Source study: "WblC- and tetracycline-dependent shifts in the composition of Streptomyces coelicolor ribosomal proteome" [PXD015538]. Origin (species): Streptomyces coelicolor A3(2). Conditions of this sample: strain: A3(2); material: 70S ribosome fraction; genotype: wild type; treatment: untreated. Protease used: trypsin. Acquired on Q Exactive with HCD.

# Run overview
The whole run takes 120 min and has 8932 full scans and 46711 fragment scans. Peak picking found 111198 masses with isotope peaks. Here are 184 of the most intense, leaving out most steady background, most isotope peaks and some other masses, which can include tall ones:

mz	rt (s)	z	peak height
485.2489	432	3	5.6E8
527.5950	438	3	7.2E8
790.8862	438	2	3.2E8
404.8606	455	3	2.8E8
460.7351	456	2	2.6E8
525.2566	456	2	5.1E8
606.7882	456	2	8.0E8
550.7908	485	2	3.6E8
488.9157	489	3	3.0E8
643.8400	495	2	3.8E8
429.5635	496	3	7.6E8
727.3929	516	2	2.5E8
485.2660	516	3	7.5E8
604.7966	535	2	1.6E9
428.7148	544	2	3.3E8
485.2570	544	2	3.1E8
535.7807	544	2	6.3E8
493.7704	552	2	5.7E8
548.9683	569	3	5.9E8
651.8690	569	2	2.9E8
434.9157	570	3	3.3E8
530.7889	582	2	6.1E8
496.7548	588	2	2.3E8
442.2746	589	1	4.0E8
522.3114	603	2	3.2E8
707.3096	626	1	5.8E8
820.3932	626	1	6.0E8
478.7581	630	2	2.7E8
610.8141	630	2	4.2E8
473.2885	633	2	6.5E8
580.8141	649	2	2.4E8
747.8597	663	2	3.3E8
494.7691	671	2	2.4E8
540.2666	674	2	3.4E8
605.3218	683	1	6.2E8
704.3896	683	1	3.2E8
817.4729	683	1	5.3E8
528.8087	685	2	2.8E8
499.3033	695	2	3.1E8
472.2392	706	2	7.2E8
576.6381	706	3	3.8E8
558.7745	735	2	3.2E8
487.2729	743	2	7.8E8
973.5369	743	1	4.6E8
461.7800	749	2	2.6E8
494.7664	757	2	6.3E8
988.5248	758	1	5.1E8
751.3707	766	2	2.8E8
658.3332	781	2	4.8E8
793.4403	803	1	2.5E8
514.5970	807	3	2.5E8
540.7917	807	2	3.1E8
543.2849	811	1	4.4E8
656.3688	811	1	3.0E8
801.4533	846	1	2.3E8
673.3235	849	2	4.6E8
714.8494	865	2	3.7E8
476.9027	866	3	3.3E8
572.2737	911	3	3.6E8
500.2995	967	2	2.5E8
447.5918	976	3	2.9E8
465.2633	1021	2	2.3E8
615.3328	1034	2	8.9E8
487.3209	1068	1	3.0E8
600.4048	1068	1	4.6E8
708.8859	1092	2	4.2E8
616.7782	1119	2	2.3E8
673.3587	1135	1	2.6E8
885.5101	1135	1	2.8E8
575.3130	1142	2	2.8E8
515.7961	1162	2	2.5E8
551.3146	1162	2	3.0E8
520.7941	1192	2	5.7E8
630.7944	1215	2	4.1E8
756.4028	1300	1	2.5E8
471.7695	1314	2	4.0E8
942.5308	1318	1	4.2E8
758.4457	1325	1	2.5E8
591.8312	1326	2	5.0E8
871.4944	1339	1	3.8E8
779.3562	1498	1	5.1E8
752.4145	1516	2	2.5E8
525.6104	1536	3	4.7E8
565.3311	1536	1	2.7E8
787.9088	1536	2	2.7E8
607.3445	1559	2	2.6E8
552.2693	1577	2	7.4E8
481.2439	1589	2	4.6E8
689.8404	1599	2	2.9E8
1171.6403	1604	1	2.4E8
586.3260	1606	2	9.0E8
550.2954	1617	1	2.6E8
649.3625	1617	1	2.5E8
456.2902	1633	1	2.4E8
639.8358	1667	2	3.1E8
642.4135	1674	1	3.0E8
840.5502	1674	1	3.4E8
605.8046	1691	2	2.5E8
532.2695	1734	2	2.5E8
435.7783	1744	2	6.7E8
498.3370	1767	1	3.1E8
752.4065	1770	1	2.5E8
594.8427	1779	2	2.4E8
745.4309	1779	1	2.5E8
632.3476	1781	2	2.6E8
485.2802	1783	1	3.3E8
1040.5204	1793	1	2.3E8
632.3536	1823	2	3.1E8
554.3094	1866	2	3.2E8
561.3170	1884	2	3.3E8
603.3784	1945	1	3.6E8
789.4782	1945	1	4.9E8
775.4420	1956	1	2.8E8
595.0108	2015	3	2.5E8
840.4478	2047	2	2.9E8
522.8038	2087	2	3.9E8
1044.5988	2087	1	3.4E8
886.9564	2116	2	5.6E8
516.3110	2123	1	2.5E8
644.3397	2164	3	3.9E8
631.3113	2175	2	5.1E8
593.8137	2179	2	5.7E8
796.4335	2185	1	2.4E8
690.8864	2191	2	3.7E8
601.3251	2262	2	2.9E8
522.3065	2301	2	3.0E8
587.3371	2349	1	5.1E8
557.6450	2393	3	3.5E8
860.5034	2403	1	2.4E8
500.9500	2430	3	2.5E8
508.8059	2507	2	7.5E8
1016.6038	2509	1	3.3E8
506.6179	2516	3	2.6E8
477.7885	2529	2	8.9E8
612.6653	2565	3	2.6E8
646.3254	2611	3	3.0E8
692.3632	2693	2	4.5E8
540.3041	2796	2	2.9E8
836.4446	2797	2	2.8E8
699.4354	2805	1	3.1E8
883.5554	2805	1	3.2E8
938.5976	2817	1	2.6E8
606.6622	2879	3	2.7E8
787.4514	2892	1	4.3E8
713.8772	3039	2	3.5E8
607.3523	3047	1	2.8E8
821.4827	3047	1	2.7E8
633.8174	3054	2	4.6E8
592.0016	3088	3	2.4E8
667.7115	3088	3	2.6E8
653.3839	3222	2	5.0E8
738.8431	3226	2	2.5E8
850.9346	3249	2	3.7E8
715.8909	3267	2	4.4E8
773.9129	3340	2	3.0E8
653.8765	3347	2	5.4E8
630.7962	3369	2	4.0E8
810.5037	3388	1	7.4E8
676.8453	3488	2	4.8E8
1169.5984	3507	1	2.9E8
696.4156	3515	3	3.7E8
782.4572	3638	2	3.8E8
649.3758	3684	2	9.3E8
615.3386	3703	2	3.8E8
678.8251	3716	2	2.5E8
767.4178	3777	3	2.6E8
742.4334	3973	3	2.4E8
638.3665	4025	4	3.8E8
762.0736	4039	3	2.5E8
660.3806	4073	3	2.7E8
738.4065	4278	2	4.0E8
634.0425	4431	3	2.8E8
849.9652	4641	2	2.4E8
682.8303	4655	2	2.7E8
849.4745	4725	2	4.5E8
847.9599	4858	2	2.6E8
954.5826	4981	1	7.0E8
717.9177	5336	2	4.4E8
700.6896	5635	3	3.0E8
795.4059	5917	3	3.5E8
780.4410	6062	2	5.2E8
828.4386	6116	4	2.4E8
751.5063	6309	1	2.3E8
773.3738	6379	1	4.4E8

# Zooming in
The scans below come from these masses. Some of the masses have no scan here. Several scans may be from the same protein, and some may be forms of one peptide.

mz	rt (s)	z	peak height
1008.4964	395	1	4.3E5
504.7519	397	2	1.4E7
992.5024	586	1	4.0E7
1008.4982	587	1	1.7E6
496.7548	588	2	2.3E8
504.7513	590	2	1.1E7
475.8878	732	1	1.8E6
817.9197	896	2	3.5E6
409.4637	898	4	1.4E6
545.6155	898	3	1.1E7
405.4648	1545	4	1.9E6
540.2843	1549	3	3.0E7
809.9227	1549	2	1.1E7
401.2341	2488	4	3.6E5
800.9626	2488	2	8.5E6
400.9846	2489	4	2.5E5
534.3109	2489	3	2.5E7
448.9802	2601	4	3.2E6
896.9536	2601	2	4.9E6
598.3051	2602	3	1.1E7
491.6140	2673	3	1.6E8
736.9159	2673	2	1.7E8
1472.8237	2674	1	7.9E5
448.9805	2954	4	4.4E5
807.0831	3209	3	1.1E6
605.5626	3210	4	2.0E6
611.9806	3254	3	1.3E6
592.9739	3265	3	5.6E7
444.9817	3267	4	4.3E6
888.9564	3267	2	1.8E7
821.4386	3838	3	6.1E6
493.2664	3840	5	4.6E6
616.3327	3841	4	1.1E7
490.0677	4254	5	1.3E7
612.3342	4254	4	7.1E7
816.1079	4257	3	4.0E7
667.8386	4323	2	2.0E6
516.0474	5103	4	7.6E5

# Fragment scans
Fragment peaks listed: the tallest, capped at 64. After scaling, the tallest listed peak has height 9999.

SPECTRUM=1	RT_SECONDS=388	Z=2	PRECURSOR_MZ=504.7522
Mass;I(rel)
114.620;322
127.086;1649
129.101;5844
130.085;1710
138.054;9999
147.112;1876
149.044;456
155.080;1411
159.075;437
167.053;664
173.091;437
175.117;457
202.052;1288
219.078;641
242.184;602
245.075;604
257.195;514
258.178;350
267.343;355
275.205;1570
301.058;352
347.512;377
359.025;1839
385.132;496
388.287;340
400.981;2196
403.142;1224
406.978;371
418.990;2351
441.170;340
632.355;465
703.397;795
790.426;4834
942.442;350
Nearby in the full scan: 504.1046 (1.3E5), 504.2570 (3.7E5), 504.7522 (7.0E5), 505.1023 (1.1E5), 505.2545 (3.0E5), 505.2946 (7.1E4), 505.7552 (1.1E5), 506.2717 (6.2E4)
Peak assignments:
  129.101 y1-H2O
  130.085 y1-NH3
  147.112 y1
  155.080 b2-CH4SO
  219.078 b2
  257.195 y2-H2O
  258.178 y2-NH3
  275.205 y2
  388.287 y3
  403.142 internal SADE
  632.355 y5
  703.397 y6
  790.426 y7
Best match: AM(ox)SADEIKK
Posterior probability: 99%
Protein: Large ribosomal subunit protein uL10 (rplJ, P41103)

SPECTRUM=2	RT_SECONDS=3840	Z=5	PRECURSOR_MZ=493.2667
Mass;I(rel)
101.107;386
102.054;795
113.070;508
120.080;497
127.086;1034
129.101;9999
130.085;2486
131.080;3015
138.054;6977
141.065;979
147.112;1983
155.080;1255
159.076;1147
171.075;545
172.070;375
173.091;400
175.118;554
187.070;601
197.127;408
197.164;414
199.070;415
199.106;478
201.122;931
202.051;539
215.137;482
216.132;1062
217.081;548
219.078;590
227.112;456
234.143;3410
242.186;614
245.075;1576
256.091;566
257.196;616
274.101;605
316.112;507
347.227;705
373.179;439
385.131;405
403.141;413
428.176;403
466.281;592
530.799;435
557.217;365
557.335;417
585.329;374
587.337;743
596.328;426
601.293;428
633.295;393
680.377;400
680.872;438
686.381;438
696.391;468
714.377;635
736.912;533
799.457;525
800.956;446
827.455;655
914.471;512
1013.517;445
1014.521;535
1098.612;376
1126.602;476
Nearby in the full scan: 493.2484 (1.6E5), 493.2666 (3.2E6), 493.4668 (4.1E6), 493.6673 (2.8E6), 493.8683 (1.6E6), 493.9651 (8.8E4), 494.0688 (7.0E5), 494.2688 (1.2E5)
Peak assignments:
  101.107 imm K
  102.054 imm E
  129.101 y1-H2O
  130.085 y1-NH3
  147.112 y1
  155.080 b2-CH4SO
  216.132 y2-H2O
  219.078 b2
  234.143 y2
  256.091 internal SAD-H2O
  274.101 internal SAD
  316.112 internal ADE
  347.227 y3
  373.179 internal ESR
  403.141 internal SADE
  428.176 b5-CH4SO
  466.281 y8 2+
  530.799 y9 2+
  557.217 b6-CH4SO
  587.337 y10 2+
  680.377 y12 2+
  680.872 y12 2+ isotope
  736.912 y13 2+
  800.956 y14 2+
Best match: AM(ox)SADEIKKLADLESREVLLSK
Posterior probability: 90%
Protein: Large ribosomal subunit protein uL10 (rplJ, P41103)

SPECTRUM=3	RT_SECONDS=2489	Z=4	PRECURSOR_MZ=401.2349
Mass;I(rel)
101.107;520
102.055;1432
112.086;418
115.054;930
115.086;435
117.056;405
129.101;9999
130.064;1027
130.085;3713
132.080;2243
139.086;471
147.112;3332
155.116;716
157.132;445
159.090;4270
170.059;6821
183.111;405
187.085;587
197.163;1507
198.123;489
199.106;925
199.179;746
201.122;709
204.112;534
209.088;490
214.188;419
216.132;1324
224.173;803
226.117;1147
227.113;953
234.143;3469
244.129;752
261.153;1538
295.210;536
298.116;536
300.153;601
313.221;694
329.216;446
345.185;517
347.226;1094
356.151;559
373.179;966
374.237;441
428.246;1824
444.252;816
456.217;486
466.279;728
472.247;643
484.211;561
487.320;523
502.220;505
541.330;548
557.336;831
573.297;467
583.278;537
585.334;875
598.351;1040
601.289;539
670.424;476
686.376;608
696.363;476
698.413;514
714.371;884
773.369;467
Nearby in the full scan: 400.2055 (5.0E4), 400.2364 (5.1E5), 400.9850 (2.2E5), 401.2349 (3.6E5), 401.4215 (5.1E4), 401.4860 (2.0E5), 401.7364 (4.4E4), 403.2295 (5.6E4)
Peak assignments:
  101.107 a1
  102.055 imm E
  112.086 imm R-NH3
  129.101 y1-H2O
  130.085 y1-NH3
  147.112 y1
  214.188 a2
  216.132 y2-H2O
  224.173 b2-H2O
  234.143 y2
  295.210 b3-H2O
  300.153 internal LAD
  313.221 b3
  329.216 y3-H2O
  347.226 y3
  373.179 internal ESR
  428.246 b4
  466.279 y8 2+
  472.247 internal SREV
  502.220 internal ESRE
  541.330 b5
Best match: KLADLESREVLLSK at M+1
Posterior probability: 99%
Protein: Large ribosomal subunit protein uL10 (rplJ, P41103)

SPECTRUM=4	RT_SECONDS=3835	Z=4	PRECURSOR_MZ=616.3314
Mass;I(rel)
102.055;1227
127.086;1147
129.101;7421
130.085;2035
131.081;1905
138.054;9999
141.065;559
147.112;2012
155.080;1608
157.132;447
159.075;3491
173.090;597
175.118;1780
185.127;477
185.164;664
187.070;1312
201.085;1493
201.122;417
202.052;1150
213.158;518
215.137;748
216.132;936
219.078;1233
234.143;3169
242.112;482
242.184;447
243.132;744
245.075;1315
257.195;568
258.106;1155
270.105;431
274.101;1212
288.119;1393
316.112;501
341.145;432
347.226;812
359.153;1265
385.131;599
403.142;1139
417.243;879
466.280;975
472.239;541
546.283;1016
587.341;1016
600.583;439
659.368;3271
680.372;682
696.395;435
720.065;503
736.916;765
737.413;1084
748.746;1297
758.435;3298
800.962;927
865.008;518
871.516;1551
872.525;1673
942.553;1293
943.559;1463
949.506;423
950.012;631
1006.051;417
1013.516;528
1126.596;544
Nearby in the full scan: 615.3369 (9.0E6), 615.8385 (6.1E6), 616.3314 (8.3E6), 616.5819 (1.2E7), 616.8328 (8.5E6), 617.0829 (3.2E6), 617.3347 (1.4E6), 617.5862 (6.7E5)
Same neutral mass as scan 2, at another charge and at about the same time. The peaks in common include that scan's y1, y2, y3, y8 2+, y10 2+, y12 2+, y13 2+ and y14 2+.
Peak assignments:
  102.055 imm E
  129.101 y1-H2O
  130.085 y1-NH3
  147.112 y1
  155.080 b2-CH4SO
  216.132 y2-H2O
  219.078 b2
  234.143 y2
  242.112 b3-CH4SO
  347.226 y3
  466.280 y8 2+
  587.341 y10 2+
  680.372 y12 2+
  736.916 y13 2+
  737.413 y13 2+ isotope
  748.746 y20 3+
  800.962 y14 2+
  865.008 y15 2+
Best match: AM(ox)SADEIKKLADLESREVLLSK
Posterior probability: 90%
Protein: Large ribosomal subunit protein uL10 (rplJ, P41103)
Further peaks fit a co-eluting peptide: TGEALVIELER [z=2] - b2 159.075, y1 175.118, b3 288.119, b4 359.153, y3 417.243, b5 472.239, y4 546.283, y5 659.368, y6 758.435, y7 871.516, y8 942.553

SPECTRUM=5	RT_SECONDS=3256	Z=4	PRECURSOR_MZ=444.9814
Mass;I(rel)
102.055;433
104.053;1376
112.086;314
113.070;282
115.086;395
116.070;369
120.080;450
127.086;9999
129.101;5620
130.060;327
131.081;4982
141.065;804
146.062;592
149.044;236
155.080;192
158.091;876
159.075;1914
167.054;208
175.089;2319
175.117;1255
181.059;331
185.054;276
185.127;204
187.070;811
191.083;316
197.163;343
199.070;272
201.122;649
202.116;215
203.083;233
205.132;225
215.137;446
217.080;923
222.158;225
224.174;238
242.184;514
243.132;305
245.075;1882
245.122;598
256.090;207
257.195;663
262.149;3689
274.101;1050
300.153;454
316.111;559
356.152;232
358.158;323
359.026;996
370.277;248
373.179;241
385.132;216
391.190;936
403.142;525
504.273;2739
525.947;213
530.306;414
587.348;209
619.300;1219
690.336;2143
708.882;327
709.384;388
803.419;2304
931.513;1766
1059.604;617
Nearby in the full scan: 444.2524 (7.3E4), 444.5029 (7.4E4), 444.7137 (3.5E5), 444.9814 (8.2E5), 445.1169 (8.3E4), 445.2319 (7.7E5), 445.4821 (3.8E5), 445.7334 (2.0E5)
Peak assignments:
  102.055 imm E
  104.053 imm M
  112.086 imm R-NH3
  158.091 y1-NH3
  175.089 a2
  175.117 y1
  203.083 b2
  245.122 y2-NH3
  256.090 internal SAD-H2O
  262.149 y2
  274.101 internal SAD
  300.153 internal LAD
  316.111 internal ADE
  358.158 internal DEI
  370.277 internal IKK
  373.179 y3-H2O
  391.190 y3
  403.142 internal SADE
  504.273 y4
  530.306 y9 2+
  619.300 y5
  690.336 y6
  708.882 y12 2+
  709.384 y12 2+ isotope
  803.419 y7
  931.513 y8
  1059.604 y9
Best match: AMSADEIKKLADLESR
Posterior probability: 99%
Protein: Large ribosomal subunit protein uL10 (rplJ, P41103)

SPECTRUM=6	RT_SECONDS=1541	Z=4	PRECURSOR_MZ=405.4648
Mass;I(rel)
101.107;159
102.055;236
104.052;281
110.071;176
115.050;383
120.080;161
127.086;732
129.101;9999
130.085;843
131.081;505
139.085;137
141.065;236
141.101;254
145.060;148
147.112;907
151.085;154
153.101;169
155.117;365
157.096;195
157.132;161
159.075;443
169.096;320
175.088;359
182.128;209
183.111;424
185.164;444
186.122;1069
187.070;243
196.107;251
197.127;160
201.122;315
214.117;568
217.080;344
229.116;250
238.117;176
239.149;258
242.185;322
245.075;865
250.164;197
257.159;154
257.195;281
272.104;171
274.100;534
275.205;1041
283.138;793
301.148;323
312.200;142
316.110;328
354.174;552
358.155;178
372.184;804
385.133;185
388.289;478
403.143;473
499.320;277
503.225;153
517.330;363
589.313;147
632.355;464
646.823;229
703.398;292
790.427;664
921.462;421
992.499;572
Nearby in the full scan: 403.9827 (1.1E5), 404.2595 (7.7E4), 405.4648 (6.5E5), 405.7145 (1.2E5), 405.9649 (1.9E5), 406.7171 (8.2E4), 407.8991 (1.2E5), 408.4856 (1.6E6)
Against scan 1, this peptide measures about 610.34 Da heavier. The peaks in common include that scan's y1, y2, y3, y5, y6 and y7.
Peak assignments:
  101.107 imm K
  102.055 imm E
  104.052 imm M
  115.050 b2
  129.101 y1-H2O
  130.085 y1-NH3
  147.112 y1
  186.122 a3
  196.107 b3-H2O
  214.117 b3
  250.164 y4-H2O 2+
  257.159 internal GKA
  257.195 y2-H2O
  274.100 internal SAD
  275.205 y2
  301.148 internal DGK
  316.110 internal ADE
  372.184 internal DGKA
  388.289 y3
  403.143 internal SADE
  499.320 y4-H2O
  517.330 y4
  589.313 y11 2+
  632.355 y5
  646.823 y12 2+
  703.398 y6
  790.427 y7
  921.462 y8
  992.499 y9
Best match: GGVLDGKAMSADEIKK
Posterior probability: 99%
Protein: Large ribosomal subunit protein uL10 (rplJ, P41103)

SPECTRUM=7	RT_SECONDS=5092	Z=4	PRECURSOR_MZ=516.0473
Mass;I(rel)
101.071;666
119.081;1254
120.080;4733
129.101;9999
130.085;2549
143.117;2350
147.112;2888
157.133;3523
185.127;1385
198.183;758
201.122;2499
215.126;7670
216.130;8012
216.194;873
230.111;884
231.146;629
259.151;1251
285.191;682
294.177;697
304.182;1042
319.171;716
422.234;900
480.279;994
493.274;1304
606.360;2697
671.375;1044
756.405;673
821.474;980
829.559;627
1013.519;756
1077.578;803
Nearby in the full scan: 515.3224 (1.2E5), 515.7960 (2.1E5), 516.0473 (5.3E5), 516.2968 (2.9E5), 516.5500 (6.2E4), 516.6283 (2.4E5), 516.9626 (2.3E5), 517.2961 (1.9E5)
Peak assignments:
  120.080 imm F
  129.101 y1-H2O
  130.085 y1-NH3
  147.112 y1
  157.133 a2
  185.127 b2
  294.177 y2
  422.234 y4
  493.274 y5
  606.360 y6
  821.474 y8
  1013.519 b9
Best match: LADLESREVLLSKLAGAFK at M+1
Posterior probability: 90%
Protein: Large ribosomal subunit protein uL10 (rplJ, P41103)

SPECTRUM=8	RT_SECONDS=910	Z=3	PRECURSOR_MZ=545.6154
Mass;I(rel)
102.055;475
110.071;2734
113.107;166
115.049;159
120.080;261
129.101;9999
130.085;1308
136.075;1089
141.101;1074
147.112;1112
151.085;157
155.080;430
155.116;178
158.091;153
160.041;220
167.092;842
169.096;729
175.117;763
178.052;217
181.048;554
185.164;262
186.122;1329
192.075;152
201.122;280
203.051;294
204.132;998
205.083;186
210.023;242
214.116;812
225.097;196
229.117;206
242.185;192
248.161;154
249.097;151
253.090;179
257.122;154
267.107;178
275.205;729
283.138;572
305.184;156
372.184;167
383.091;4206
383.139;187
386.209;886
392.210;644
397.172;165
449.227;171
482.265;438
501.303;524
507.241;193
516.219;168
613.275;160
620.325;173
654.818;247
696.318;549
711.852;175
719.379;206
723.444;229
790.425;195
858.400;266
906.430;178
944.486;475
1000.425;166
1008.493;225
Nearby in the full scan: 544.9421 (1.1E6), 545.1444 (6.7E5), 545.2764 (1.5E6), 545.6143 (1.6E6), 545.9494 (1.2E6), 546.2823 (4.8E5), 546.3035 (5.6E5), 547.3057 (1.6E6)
Compared with scan 6, the neutral mass is about 15.99 Da heavier. Recurring here: scan 6's b2, b3, y1, y2 and y7. Shifted by that mass, divided by the ion's charge: scan 6's y9 to 1008.493, y12 2+ to 654.818.
Peak assignments:
  102.055 imm E
  115.049 b2
  129.101 y1-H2O
  130.085 y1-NH3
  147.112 y1
  186.122 a3
  214.116 b3
  275.205 y2
  654.818 y12 2+
  790.425 y7
  1008.493 y9
Best match: GGVLDGKAM(ox)SADEIKK
Posterior probability: 90%
Protein: Large ribosomal subunit protein uL10 (rplJ, P41103)

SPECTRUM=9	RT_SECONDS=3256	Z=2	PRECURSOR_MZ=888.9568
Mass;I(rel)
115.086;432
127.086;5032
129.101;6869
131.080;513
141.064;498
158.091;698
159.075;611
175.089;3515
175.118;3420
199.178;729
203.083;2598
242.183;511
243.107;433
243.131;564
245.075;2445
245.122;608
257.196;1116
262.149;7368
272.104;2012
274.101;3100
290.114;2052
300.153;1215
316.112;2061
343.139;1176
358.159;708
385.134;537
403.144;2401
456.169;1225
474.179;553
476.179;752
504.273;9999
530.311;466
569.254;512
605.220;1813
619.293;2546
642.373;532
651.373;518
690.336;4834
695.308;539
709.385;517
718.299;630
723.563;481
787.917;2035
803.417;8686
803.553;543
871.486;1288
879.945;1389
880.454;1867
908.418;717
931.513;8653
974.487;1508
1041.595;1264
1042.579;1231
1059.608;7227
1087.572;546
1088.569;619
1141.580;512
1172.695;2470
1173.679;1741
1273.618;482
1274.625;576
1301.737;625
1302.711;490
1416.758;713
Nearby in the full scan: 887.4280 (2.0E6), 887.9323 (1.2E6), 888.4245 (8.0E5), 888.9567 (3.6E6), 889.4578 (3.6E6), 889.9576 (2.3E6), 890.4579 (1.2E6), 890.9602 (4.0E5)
Same neutral mass as scan 5, in a different charge state and at about the same time. Shared peaks include that scan's y2, y4, y5, y6, y7, y8, y9 and y9 2+.
Peak assignments:
  131.080 internal SA-CO
  141.064 internal SA-H2O
  158.091 y1-NH3
  159.075 internal SA
  175.089 a2
  175.118 y1
  203.083 b2
  242.183 internal IK
  243.131 internal EI
  245.075 internal DE
  245.122 y2-NH3
  257.196 internal KK
  262.149 y2
  272.104 b3-H2O
  274.101 internal SAD
  290.114 b3
  300.153 internal LAD
  316.112 internal ADE
  343.139 b4-H2O
  358.159 internal DEI
  403.144 internal SADE
  476.179 b5
  504.273 y4
  530.311 y9 2+
  605.220 b6
  619.293 y5
  642.373 y11-H2O 2+
  651.373 y11 2+
  690.336 y6
  718.299 b7
  787.917 y14 2+
  803.417 y7
  879.945 prec-H2O 2+
  880.454 prec-NH3 2+
  931.513 y8
  974.487 b9
  1041.595 y9-H2O
  1042.579 y9-NH3
  1059.608 y9
  1087.572 b10
  1088.569 b10 isotope
  1141.580 b11-NH3
  1172.695 y10
  1273.618 b12
  1274.625 b12 isotope
  1301.737 y11
  1416.758 y12
Best match: AMSADEIKKLADLESR
Posterior probability: 99%
Protein: Large ribosomal subunit protein uL10 (rplJ, P41103)

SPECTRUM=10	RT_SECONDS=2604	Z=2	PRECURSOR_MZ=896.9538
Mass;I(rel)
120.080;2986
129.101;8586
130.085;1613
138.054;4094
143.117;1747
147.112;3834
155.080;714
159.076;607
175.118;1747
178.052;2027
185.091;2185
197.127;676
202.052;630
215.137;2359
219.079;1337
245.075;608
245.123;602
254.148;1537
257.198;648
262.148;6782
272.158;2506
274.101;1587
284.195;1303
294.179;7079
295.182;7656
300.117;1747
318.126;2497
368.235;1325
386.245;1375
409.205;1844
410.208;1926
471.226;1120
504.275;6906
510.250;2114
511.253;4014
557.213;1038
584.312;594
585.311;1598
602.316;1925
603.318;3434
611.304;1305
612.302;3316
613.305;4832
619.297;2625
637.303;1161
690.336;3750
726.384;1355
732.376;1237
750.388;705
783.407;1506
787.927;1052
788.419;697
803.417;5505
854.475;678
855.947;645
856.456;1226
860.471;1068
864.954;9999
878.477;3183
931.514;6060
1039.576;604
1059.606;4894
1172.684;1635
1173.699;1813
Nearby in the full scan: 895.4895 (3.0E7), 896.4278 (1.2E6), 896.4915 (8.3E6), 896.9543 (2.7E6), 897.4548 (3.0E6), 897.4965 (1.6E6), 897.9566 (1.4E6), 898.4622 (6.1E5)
Compared with scan 9, this peptide measures about 15.99 Da heavier. The peaks in common include scan 9's y4, y5, y6, y7, y8, y9, y10 and y14 2+. Shifted by that mass: that scan's b2 to 219.079.
Peak assignments:
  155.080 b2-CH4SO
  175.118 y1
  219.079 b2
  245.123 y2-NH3
  262.148 y2
  274.101 internal SAD
  504.275 y4
  557.213 b6-CH4SO
  619.297 y5
  690.336 y6
  787.927 y14 2+
  803.417 y7
  864.954 prec-CH4SO 2+
  931.514 y8
  1039.576 b10-CH4SO
  1059.606 y9
  1172.684 y10
Best match: AM(ox)SADEIKKLADLESR
Posterior probability: 99%
Protein: Large ribosomal subunit protein uL10 (rplJ, P41103)

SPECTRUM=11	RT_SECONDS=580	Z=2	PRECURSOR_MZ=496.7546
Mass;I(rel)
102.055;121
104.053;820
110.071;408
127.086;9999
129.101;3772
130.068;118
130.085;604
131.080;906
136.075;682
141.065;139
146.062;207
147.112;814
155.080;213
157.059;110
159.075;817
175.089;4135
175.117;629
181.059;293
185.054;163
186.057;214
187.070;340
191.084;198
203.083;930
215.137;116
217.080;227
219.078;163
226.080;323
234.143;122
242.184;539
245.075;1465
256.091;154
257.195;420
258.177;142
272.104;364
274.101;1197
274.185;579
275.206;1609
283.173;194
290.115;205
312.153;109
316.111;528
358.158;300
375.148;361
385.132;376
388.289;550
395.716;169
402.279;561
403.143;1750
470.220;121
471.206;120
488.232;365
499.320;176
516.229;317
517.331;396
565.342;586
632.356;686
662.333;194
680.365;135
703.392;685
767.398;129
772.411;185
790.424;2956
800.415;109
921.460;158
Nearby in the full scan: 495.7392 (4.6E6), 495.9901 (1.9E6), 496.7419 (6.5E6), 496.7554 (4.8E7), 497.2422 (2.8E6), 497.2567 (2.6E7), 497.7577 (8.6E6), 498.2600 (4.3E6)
Compared with scan 1, the neutral mass is about 16.00 Da lighter. Shared peaks include that scan's y1, y2, y3, y5, y6 and y7. Moved by the same mass: that scan's b2 to 203.083.
Peak assignments:
  102.055 imm E
  104.053 imm M
  129.101 y1-H2O
  130.085 y1-NH3
  147.112 y1
  175.089 a2
  203.083 b2
  256.091 internal SAD-H2O
  257.195 y2-H2O
  258.177 y2-NH3
  272.104 b3-H2O
  274.101 internal SAD
  275.206 y2
  290.115 b3
  316.111 internal ADE
  358.158 internal DEI
  388.289 y3
  395.716 y7 2+
  403.143 internal SADE
  499.320 y4-H2O
  517.331 y4
  632.356 y5
  703.392 y6
  772.411 y7-H2O
  790.424 y7
  921.460 y8
Best match: AMSADEIKK
Posterior probability: 99%
Protein: Large ribosomal subunit protein uL10 (rplJ, P41103)

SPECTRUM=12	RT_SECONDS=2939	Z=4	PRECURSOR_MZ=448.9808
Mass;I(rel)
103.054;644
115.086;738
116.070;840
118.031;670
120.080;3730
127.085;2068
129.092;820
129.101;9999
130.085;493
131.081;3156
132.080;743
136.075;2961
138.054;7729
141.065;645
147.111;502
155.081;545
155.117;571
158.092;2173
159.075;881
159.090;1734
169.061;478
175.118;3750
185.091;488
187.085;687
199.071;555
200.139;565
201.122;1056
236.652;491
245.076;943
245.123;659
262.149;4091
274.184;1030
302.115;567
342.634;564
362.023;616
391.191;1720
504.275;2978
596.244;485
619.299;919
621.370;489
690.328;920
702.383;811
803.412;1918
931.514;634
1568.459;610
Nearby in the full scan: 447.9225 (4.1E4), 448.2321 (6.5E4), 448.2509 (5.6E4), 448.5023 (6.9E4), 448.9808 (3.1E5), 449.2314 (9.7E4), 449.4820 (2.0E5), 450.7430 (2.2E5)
Same neutral mass as scan 10, at another charge, but 6 min later. Shared peaks include that scan's y1, y2, y4, y5, y6, y7 and y8.
Peak assignments:
  155.081 b2-CH4SO
  158.092 y1-NH3
  175.118 y1
  245.123 y2-NH3
  262.149 y2
  391.191 y3
  504.275 y4
  619.299 y5
  690.328 y6
  803.412 y7
  931.514 y8
Best match: AM(ox)SADEIKKLADLESR
Posterior probability: 98%
Protein: Large ribosomal subunit protein uL10 (rplJ, P41103)

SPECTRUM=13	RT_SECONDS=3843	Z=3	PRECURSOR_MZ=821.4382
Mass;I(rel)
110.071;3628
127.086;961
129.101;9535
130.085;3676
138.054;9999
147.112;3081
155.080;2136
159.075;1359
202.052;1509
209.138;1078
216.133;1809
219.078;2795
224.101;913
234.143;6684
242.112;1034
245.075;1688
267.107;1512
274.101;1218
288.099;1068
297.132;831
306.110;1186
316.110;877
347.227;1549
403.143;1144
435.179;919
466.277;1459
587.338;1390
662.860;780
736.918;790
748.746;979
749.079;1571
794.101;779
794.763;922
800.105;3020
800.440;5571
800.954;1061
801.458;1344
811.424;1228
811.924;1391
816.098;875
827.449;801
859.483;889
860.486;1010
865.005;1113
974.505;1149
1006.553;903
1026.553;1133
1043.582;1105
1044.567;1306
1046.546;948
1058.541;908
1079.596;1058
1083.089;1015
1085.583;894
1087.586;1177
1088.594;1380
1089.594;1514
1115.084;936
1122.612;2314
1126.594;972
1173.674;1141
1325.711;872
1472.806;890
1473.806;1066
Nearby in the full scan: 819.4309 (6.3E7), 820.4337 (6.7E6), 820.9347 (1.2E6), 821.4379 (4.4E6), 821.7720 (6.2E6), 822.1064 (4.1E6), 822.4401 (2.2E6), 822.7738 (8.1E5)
The same neutral mass as scan 4, in a different charge state and at about the same time. Shared peaks include that scan's y2, y3, y8 2+, y10 2+, y13 2+, y14 2+, y15 2+ and y20 3+.
Peak assignments:
  129.101 y1-H2O
  130.085 y1-NH3
  147.112 y1
  155.080 b2-CH4SO
  216.133 y2-H2O
  219.078 b2
  234.143 y2
  242.112 b3-CH4SO
  274.101 internal SAD
  288.099 b3-H2O
  306.110 b3
  316.110 internal ADE
  347.227 y3
  403.143 internal SADE
  466.277 y8 2+
  587.338 y10 2+
  736.918 y13 2+
  748.746 y20 3+
  749.079 y20 3+ isotope
  800.105 prec-CH4SO 3+
  800.440 prec-CH4SO 3+ isotope
  800.954 y14 2+
  801.458 y14 2+ isotope
  865.005 y15 2+
  1043.582 y18 2+
  1058.541 b19 2+
  1115.084 b20 2+
  1122.612 y20 2+
  1173.674 y10
  1472.806 y13
  1473.806 y13 isotope
Best match: AM(ox)SADEIKKLADLESREVLLSK
Posterior probability: 99%
Protein: Large ribosomal subunit protein uL10 (rplJ, P41103)

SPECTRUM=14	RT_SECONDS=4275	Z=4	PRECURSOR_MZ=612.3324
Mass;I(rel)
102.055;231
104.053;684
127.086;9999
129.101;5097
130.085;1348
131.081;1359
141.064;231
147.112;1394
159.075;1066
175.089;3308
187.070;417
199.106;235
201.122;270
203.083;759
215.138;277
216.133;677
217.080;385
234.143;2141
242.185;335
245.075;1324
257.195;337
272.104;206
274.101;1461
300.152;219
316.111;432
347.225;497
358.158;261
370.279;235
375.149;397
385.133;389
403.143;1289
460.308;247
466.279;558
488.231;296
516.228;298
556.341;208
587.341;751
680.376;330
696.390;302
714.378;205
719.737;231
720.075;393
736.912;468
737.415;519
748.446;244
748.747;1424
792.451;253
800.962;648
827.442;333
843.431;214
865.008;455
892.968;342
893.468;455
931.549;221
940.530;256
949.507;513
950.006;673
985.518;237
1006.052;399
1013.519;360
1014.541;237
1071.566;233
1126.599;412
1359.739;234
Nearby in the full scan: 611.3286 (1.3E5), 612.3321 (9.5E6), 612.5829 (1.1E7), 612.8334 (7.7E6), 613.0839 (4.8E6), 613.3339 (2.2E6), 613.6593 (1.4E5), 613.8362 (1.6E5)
Compared with scan 13, the neutral mass is about 15.99 Da lighter. The peaks in common include scan 13's y2, y3, y8 2+, y10 2+, y13 2+, y14 2+, y15 2+ and y20 3+. Moved by the same mass: scan 13's b2 to 203.083.
Peak assignments:
  102.055 imm E
  104.053 imm M
  129.101 y1-H2O
  130.085 y1-NH3
  147.112 y1
  175.089 a2
  203.083 b2
  216.133 y2-H2O
  234.143 y2
  272.104 b3-H2O
  274.101 internal SAD
  300.152 internal LAD
  316.111 internal ADE
  347.225 y3
  358.158 internal DEI
  370.279 internal IKK
  403.143 internal SADE
  460.308 y4
  466.279 y8 2+
  587.341 y10 2+
  680.376 y12 2+
  719.737 y19 3+
  720.075 y19 3+ isotope
  736.912 y13 2+
  737.415 y13 2+ isotope
  748.747 y20 3+
  792.451 y14-NH3 2+
  800.962 y14 2+
  865.008 y15 2+
  931.549 y8
  1359.739 y12
Best match: AMSADEIKKLADLESREVLLSK
Posterior probability: 99%
Protein: Large ribosomal subunit protein uL10 (rplJ, P41103)

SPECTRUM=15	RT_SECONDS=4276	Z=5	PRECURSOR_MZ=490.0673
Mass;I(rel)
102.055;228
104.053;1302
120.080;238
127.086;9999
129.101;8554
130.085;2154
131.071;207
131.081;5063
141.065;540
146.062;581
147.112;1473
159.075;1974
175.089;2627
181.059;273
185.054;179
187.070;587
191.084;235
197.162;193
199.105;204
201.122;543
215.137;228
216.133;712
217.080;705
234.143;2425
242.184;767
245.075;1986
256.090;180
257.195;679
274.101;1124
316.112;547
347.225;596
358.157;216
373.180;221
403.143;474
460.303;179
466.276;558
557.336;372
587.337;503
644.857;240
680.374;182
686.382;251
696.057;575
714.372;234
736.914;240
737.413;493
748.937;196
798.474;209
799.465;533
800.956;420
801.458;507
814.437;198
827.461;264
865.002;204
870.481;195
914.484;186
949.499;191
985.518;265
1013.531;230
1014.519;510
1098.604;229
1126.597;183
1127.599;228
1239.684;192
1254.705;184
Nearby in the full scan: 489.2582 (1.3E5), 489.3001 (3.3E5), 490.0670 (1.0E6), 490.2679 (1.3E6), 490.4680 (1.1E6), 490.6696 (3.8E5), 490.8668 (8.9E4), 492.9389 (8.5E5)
Same neutral mass as scan 14, at another charge and at about the same time. Recurring here: scan 14's y3, y4, y8 2+, y10 2+, y12 2+, y13 2+, y14 2+ and y15 2+.
Peak assignments:
  102.055 imm E
  104.053 imm M
  129.101 y1-H2O
  130.085 y1-NH3
  147.112 y1
  175.089 a2
  216.133 y2-H2O
  234.143 y2
  256.090 internal SAD-H2O
  274.101 internal SAD
  316.112 internal ADE
  347.225 y3
  358.157 internal DEI
  373.180 internal ESR
  403.143 internal SADE
  460.303 y4
  466.276 y8 2+
  587.337 y10 2+
  644.857 y11 2+
  680.374 y12 2+
  696.057 y18 3+
  736.914 y13 2+
  800.956 y14 2+
  801.458 y14 2+ isotope
  865.002 y15 2+
Best match: AMSADEIKKLADLESREVLLSK
Posterior probability: 95%
Protein: Large ribosomal subunit protein uL10 (rplJ, P41103)

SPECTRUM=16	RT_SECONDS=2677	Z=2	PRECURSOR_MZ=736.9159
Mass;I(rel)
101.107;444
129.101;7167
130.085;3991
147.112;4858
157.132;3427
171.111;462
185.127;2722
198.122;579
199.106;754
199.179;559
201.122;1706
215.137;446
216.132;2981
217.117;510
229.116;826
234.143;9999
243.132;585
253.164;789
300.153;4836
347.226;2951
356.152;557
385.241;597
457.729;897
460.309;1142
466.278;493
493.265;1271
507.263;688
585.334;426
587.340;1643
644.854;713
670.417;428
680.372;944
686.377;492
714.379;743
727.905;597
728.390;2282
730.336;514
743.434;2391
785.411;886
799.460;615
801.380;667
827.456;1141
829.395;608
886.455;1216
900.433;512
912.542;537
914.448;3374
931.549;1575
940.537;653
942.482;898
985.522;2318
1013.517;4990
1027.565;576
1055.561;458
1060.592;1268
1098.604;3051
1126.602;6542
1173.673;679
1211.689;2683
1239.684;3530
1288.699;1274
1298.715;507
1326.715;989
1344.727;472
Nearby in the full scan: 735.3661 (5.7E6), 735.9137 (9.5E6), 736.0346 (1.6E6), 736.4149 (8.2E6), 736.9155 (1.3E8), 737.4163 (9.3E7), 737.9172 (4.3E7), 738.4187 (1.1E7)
Against scan 15, the neutral mass is about 973.48 Da lighter. Recurring here: scan 15's y1, y2, y3, y4, y8 2+, y10 2+, y11 2+ and y12 2+.
Peak assignments:
  101.107 imm K
  129.101 y1-H2O
  130.085 y1-NH3
  147.112 y1
  157.132 a2
  185.127 b2
  201.122 internal LS
  215.137 internal LE-CO
  216.132 y2-H2O
  217.117 y2-NH3
  229.116 internal DL
  234.143 y2
  243.132 internal LE
  300.153 b3
  347.226 y3
  457.729 b8 2+
  460.309 y4
  466.278 y8 2+
  507.263 b9 2+
  587.340 y10 2+
  644.854 y11 2+
  680.372 y12 2+
  727.905 prec-H2O 2+
  785.411 b7
  886.455 a8
  914.448 b8
  931.549 y8
  985.522 a9
  1013.517 b9
  1060.592 y9
  1098.604 a10
  1126.602 b10
  1173.673 y10
  1211.689 a11
  1239.684 b11
  1288.699 y11
  1298.715 a12
  1326.715 b12
Best match: LADLESREVLLSK
Posterior probability: 99%
Protein: Large ribosomal subunit protein uL10 (rplJ, P41103)

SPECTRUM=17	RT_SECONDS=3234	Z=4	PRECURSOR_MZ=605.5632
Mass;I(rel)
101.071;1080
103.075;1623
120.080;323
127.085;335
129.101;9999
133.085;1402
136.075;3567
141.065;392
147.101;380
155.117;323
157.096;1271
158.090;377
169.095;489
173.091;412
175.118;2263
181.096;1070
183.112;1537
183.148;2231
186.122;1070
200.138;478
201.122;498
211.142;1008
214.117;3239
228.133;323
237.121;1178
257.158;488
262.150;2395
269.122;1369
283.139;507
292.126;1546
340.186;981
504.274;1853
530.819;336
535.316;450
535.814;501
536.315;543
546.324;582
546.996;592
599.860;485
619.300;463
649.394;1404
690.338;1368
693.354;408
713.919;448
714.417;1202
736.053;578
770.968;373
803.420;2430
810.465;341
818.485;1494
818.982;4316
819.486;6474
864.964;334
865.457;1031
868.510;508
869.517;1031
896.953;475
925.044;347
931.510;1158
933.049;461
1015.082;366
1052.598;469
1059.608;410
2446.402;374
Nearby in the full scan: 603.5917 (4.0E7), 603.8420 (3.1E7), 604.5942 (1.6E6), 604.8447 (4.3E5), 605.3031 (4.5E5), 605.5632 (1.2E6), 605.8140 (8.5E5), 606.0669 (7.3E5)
Compared with scan 12, this peptide measures about 626.33 Da heavier. Recurring here: scan 12's y1, y2, y4, y5, y6, y7 and y8.
Peak assignments:
  158.090 y1-NH3
  175.118 y1
  186.122 a3
  214.117 b3
  257.158 internal GKA
  262.150 y2
  504.274 y4
  619.300 y5
  690.338 y6
  736.053 y20 3+
  803.420 y7
  865.457 b17 2+
  896.953 y16 2+
  931.510 y8
  1059.608 y9
Best match: GGVLDGKAM(ox)SADEIKKLADLESR
Posterior probability: 90%
Protein: Large ribosomal subunit protein uL10 (rplJ, P41103)

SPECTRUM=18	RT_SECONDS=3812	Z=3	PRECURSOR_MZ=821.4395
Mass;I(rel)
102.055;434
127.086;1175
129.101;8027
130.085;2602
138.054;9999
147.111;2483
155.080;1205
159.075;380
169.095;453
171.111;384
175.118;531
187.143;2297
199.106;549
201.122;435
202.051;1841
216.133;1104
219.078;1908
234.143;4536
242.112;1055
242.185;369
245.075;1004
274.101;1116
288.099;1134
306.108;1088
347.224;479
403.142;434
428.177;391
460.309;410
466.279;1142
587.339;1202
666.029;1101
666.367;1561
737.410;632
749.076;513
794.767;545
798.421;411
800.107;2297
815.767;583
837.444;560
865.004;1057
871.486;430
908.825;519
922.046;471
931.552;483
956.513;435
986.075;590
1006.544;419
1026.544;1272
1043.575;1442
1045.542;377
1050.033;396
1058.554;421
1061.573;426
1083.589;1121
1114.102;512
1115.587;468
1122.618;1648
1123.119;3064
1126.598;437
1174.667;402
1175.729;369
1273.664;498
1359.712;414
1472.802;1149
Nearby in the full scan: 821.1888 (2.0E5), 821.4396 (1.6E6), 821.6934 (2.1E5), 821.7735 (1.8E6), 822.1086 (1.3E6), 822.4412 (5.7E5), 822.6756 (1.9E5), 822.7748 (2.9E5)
The same neutral mass as scan 4, in a different charge state and at about the same time. Recurring here: that scan's b2, y1, y2, y3, y8 2+, y10 2+ and y15 2+.
Peak assignments:
  102.055 imm E
  129.101 y1-H2O
  130.085 y1-NH3
  147.111 y1
  155.080 b2-CH4SO
  216.133 y2-H2O
  219.078 b2
  234.143 y2
  242.112 b3-CH4SO
  274.101 internal SAD
  288.099 b3-H2O
  306.108 b3
  347.224 y3
  403.142 internal SADE
  428.177 b5-CH4SO
  460.309 y4
  466.279 y8 2+
  587.339 y10 2+
  800.107 prec-CH4SO 3+
  815.767 prec-NH3 3+
  865.004 y15 2+
  931.552 y8
  986.075 y17 2+
  1043.575 y18 2+
  1050.033 b19-NH3 2+
  1058.554 b19 2+
  1114.102 y20-NH3 2+
  1122.618 y20 2+
  1123.119 y20 2+ isotope
  1359.712 y12
  1472.802 y13
Best match: AM(ox)SADEIKKLADLESREVLLSK
Posterior probability: 99%
Protein: Large ribosomal subunit protein uL10 (rplJ, P41103)

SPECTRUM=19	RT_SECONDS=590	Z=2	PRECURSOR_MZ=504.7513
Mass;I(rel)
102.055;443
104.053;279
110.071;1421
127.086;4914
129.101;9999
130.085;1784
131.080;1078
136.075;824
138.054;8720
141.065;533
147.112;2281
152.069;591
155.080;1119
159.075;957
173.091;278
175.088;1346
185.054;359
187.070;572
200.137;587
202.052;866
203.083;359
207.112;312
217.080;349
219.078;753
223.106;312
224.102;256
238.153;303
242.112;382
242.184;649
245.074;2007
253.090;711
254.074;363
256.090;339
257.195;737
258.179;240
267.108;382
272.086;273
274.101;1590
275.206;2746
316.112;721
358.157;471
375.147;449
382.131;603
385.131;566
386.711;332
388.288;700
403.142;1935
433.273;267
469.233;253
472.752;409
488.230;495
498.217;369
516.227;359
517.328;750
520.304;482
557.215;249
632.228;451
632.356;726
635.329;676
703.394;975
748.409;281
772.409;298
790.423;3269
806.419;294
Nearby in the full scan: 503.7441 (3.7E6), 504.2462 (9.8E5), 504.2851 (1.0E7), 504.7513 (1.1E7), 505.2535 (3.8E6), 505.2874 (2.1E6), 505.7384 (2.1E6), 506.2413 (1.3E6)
The same precursor as scan 1, but 3 min later. Shared peaks include scan 1's b2, y1, y2, y3, y5, y6 and y7.
Peak assignments:
  102.055 imm E
  104.053 imm M
  129.101 y1-H2O
  130.085 y1-NH3
  147.112 y1
  155.080 b2-CH4SO
  219.078 b2
  242.112 b3-CH4SO
  256.090 internal SAD-H2O
  257.195 y2-H2O
  258.179 y2-NH3
  274.101 internal SAD
  275.206 y2
  316.112 internal ADE
  358.157 internal DEI
  386.711 y7-H2O 2+
  388.288 y3
  403.142 internal SADE
  469.233 y8 2+
  472.752 prec-CH4SO 2+
  517.328 y4
  557.215 b6-CH4SO
  632.356 y5
  703.394 y6
  772.409 y7-H2O
  790.423 y7
Best match: AM(ox)SADEIKK
Posterior probability: 99%
Protein: Large ribosomal subunit protein uL10 (rplJ, P41103)

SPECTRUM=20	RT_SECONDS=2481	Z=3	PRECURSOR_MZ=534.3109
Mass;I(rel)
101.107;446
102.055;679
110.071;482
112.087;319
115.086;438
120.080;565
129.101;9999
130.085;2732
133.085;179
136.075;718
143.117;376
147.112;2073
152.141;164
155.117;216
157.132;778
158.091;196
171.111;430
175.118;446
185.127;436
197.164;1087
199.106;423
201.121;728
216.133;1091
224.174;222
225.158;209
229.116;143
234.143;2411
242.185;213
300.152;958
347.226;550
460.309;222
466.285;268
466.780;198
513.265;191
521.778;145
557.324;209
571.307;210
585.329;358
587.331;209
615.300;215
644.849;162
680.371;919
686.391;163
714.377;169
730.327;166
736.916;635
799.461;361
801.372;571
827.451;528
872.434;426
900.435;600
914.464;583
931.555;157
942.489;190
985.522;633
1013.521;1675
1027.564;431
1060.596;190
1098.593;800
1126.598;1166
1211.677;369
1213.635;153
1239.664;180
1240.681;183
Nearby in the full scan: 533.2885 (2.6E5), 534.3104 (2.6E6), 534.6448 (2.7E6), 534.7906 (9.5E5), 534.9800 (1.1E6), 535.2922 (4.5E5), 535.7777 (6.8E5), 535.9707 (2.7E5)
Compared with scan 16, the neutral mass is about 128.09 Da heavier. Shared peaks include that scan's y3, y4, y8, y8 2+, y9, y10 2+, y11 2+ and y12 2+. Moved by the same mass, divided by the ion's charge: scan 16's b8 2+ to 521.778 (b9 2+ here), b9 2+ to 571.307 (b10 2+ here).
Peak assignments:
  101.107 a1
  102.055 imm E
  112.087 imm R-NH3
  129.101 y1-H2O
  130.085 y1-NH3
  147.112 y1
  216.133 y2-H2O
  224.174 b2-H2O
  225.158 b2-NH3
  234.143 y2
  242.185 b2
  300.152 internal LAD
  347.226 y3
  460.309 y4
  466.285 y8 2+
  513.265 b9-NH3 2+
  521.778 b9 2+
  571.307 b10 2+
  587.331 y10 2+
  644.849 y11 2+
  680.371 y12 2+
  736.916 y13 2+
  931.555 y8
  1060.596 y9
Best match: KLADLESREVLLSK
Posterior probability: 99%
Protein: Large ribosomal subunit protein uL10 (rplJ, P41103)

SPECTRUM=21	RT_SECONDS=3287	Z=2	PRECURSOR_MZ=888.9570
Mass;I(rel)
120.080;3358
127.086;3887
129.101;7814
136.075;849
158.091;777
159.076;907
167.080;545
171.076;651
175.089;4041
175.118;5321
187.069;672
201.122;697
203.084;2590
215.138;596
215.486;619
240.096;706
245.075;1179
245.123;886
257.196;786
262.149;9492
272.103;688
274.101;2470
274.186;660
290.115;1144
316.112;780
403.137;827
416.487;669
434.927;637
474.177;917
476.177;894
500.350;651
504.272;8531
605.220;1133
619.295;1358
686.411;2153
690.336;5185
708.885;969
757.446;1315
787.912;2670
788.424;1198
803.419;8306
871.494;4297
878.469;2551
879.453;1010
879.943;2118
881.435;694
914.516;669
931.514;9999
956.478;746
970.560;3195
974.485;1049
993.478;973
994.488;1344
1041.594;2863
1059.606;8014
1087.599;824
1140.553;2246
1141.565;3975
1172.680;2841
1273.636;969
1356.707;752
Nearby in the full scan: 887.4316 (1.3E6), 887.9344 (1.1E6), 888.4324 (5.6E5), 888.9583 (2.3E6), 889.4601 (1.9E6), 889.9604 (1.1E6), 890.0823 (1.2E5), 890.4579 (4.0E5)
The same precursor as scan 9. Recurring here: scan 9's y4, y5, y6, y7, y8, y9, y10 and y14 2+.
Peak assignments:
  158.091 y1-NH3
  159.076 internal SA
  175.089 a2
  175.118 y1
  187.069 internal AD
  203.084 b2
  245.075 internal DE
  245.123 y2-NH3
  257.196 internal KK
  262.149 y2
  272.103 b3-H2O
  274.101 internal SAD
  290.115 b3
  316.112 internal ADE
  476.177 b5
  504.272 y4
  605.220 b6
  619.295 y5
  690.336 y6
  708.885 y12 2+
  787.912 y14 2+
  803.419 y7
  879.943 prec-H2O 2+
  931.514 y8
  956.478 b9-H2O
  974.485 b9
  1041.594 y9-H2O
  1059.606 y9
  1141.565 b11-NH3
  1172.680 y10
  1273.636 b12
Best match: AMSADEIKKLADLESR
Posterior probability: 99%
Protein: Large ribosomal subunit protein uL10 (rplJ, P41103)

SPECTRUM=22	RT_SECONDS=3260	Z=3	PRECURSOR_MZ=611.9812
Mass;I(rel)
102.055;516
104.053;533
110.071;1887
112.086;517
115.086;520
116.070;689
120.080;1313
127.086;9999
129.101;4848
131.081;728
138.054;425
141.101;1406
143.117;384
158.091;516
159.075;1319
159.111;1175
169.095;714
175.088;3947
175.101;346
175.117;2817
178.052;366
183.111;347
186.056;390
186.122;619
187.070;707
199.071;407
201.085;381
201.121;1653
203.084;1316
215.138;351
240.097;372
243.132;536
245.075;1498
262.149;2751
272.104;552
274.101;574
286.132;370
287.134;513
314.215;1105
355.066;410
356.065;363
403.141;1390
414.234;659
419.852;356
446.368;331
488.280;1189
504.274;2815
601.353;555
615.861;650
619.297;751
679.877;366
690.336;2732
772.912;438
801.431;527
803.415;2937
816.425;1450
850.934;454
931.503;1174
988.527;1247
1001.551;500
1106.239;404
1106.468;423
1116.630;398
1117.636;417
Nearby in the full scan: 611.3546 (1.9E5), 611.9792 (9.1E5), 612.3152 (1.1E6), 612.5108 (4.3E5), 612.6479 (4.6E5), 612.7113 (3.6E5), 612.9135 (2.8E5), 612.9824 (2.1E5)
Peak assignments:
  102.055 imm E
  104.053 imm M
  112.086 imm R-NH3
  158.091 y1-NH3
  175.088 a2
  175.117 y1
  203.084 b2
  262.149 y2
  272.104 b3-H2O
  274.101 internal SAD
  403.141 internal SADE
  504.274 y4
  619.297 y5
  679.877 y11 2+
  690.336 y6
  772.912 y13 2+
  803.415 y7
  816.425 y14 2+
  988.527 y8
  1116.630 y9
  1117.636 y9 isotope
Best match: AMSADEIKK(cam)LADLESR
Posterior probability: 50%
Alternatives: AMSADEIK(cam)KLADLESR - 25%
Localization is not certain.
Protein: Large ribosomal subunit protein uL10 (rplJ, P41103), if the peptide is right

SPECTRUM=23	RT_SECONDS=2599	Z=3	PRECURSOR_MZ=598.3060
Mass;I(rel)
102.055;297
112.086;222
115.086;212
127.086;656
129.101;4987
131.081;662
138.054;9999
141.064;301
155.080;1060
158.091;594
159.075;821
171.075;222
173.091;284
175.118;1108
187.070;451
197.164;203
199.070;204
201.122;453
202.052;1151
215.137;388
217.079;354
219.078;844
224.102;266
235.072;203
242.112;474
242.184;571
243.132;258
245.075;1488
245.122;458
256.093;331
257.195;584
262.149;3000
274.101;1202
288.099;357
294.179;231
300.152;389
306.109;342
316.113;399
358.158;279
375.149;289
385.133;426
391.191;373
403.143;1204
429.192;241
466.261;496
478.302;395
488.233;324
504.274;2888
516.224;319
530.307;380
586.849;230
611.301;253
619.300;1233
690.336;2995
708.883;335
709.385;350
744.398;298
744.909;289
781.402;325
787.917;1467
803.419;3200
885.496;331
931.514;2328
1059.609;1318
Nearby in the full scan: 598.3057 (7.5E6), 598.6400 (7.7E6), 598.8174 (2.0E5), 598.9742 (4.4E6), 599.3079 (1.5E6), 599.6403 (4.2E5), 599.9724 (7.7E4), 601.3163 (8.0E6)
Same neutral mass as scan 12, in a different charge state, but 6 min earlier. Shared peaks include that scan's y1, y2, y3, y4, y5, y6, y7 and y8.
Peak assignments:
  102.055 imm E
  112.086 imm R-NH3
  131.081 internal SA-CO
  141.064 internal SA-H2O
  155.080 b2-CH4SO
  158.091 y1-NH3
  159.075 internal SA
  175.118 y1
  187.070 internal AD
  199.070 internal ES-H2O
  215.137 internal EI-CO
  217.079 internal ES
  219.078 b2
  235.072 internal M(ox)S
  242.112 b3-CH4SO
  242.184 internal IK
  243.132 internal EI
  245.075 internal DE
  245.122 y2-NH3
  256.093 internal SAD-H2O
  257.195 internal KK
  262.149 y2
  274.101 internal SAD
  288.099 b3-H2O
  300.152 internal LAD
  306.109 b3
  316.113 internal ADE
  358.158 internal DEI
  391.191 y3
  403.143 internal SADE
  429.192 internal ADEI
  466.261 y8 2+
  504.274 y4
  530.307 y9 2+
  586.849 y10 2+
  619.300 y5
  690.336 y6
  708.883 y12 2+
  709.385 y12 2+ isotope
  744.398 y13 2+
  787.917 y14 2+
  803.419 y7
  931.514 y8
  1059.609 y9
Best match: AM(ox)SADEIKKLADLESR
Posterior probability: 99%
Protein: Large ribosomal subunit protein uL10 (rplJ, P41103)

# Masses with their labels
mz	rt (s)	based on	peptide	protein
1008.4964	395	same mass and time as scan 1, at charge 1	AM(ox)SADEIKK	rplJ
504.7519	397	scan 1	AM(ox)SADEIKK	rplJ
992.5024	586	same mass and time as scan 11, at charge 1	AMSADEIKK	rplJ
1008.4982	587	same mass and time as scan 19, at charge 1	AM(ox)SADEIKK	rplJ
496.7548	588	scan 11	AMSADEIKK	rplJ
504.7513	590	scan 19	AM(ox)SADEIKK	rplJ
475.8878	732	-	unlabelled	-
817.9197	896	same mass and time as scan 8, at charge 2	GGVLDGKAM(ox)SADEIKK	rplJ
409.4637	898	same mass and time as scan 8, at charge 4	GGVLDGKAM(ox)SADEIKK	rplJ
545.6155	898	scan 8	GGVLDGKAM(ox)SADEIKK	rplJ
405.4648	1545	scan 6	GGVLDGKAMSADEIKK	rplJ
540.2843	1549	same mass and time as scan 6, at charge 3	GGVLDGKAMSADEIKK	rplJ
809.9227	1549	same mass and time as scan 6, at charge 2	GGVLDGKAMSADEIKK	rplJ
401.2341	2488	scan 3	KLADLESREVLLSK at M+1	rplJ
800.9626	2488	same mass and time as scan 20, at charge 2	KLADLESREVLLSK	rplJ
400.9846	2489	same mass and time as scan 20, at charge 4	KLADLESREVLLSK	rplJ
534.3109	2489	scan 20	KLADLESREVLLSK	rplJ
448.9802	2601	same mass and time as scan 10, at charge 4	AM(ox)SADEIKKLADLESR	rplJ
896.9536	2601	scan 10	AM(ox)SADEIKKLADLESR	rplJ
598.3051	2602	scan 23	AM(ox)SADEIKKLADLESR	rplJ
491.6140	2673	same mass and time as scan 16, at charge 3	LADLESREVLLSK	rplJ
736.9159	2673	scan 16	LADLESREVLLSK	rplJ
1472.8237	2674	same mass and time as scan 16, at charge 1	LADLESREVLLSK	rplJ
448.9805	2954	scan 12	AM(ox)SADEIKKLADLESR	rplJ
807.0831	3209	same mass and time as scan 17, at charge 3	GGVLDGKAM(ox)SADEIKKLADLESR	rplJ
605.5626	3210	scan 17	GGVLDGKAM(ox)SADEIKKLADLESR	rplJ
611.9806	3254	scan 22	AMSADEIKK(cam)LADLESR (only a guess)	rplJ, if the peptide is right
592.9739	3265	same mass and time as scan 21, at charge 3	AMSADEIKKLADLESR	rplJ
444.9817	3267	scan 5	AMSADEIKKLADLESR	rplJ
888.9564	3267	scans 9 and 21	AMSADEIKKLADLESR	rplJ
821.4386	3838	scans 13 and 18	AM(ox)SADEIKKLADLESREVLLSK	rplJ
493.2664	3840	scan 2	AM(ox)SADEIKKLADLESREVLLSK	rplJ
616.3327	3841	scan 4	AM(ox)SADEIKKLADLESREVLLSK	rplJ
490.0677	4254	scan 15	AMSADEIKKLADLESREVLLSK	rplJ
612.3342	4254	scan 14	AMSADEIKKLADLESREVLLSK	rplJ
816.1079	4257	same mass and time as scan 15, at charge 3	AMSADEIKKLADLESREVLLSK	rplJ
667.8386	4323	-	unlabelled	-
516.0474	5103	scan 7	LADLESREVLLSKLAGAFK at M+1	rplJ

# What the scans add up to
- Scans 1, 2, 3, 4, 5, 6, 7, 8, 9, 10, 11, 12, 13, 14, 15, 16, 17, 18, 19, 20, 21 and 23: 8 peptides of Large ribosomal subunit protein uL10 (rplJ, P41103). These scans cover residues 107-141 of its 176 residues. Scan 22 may belong here too.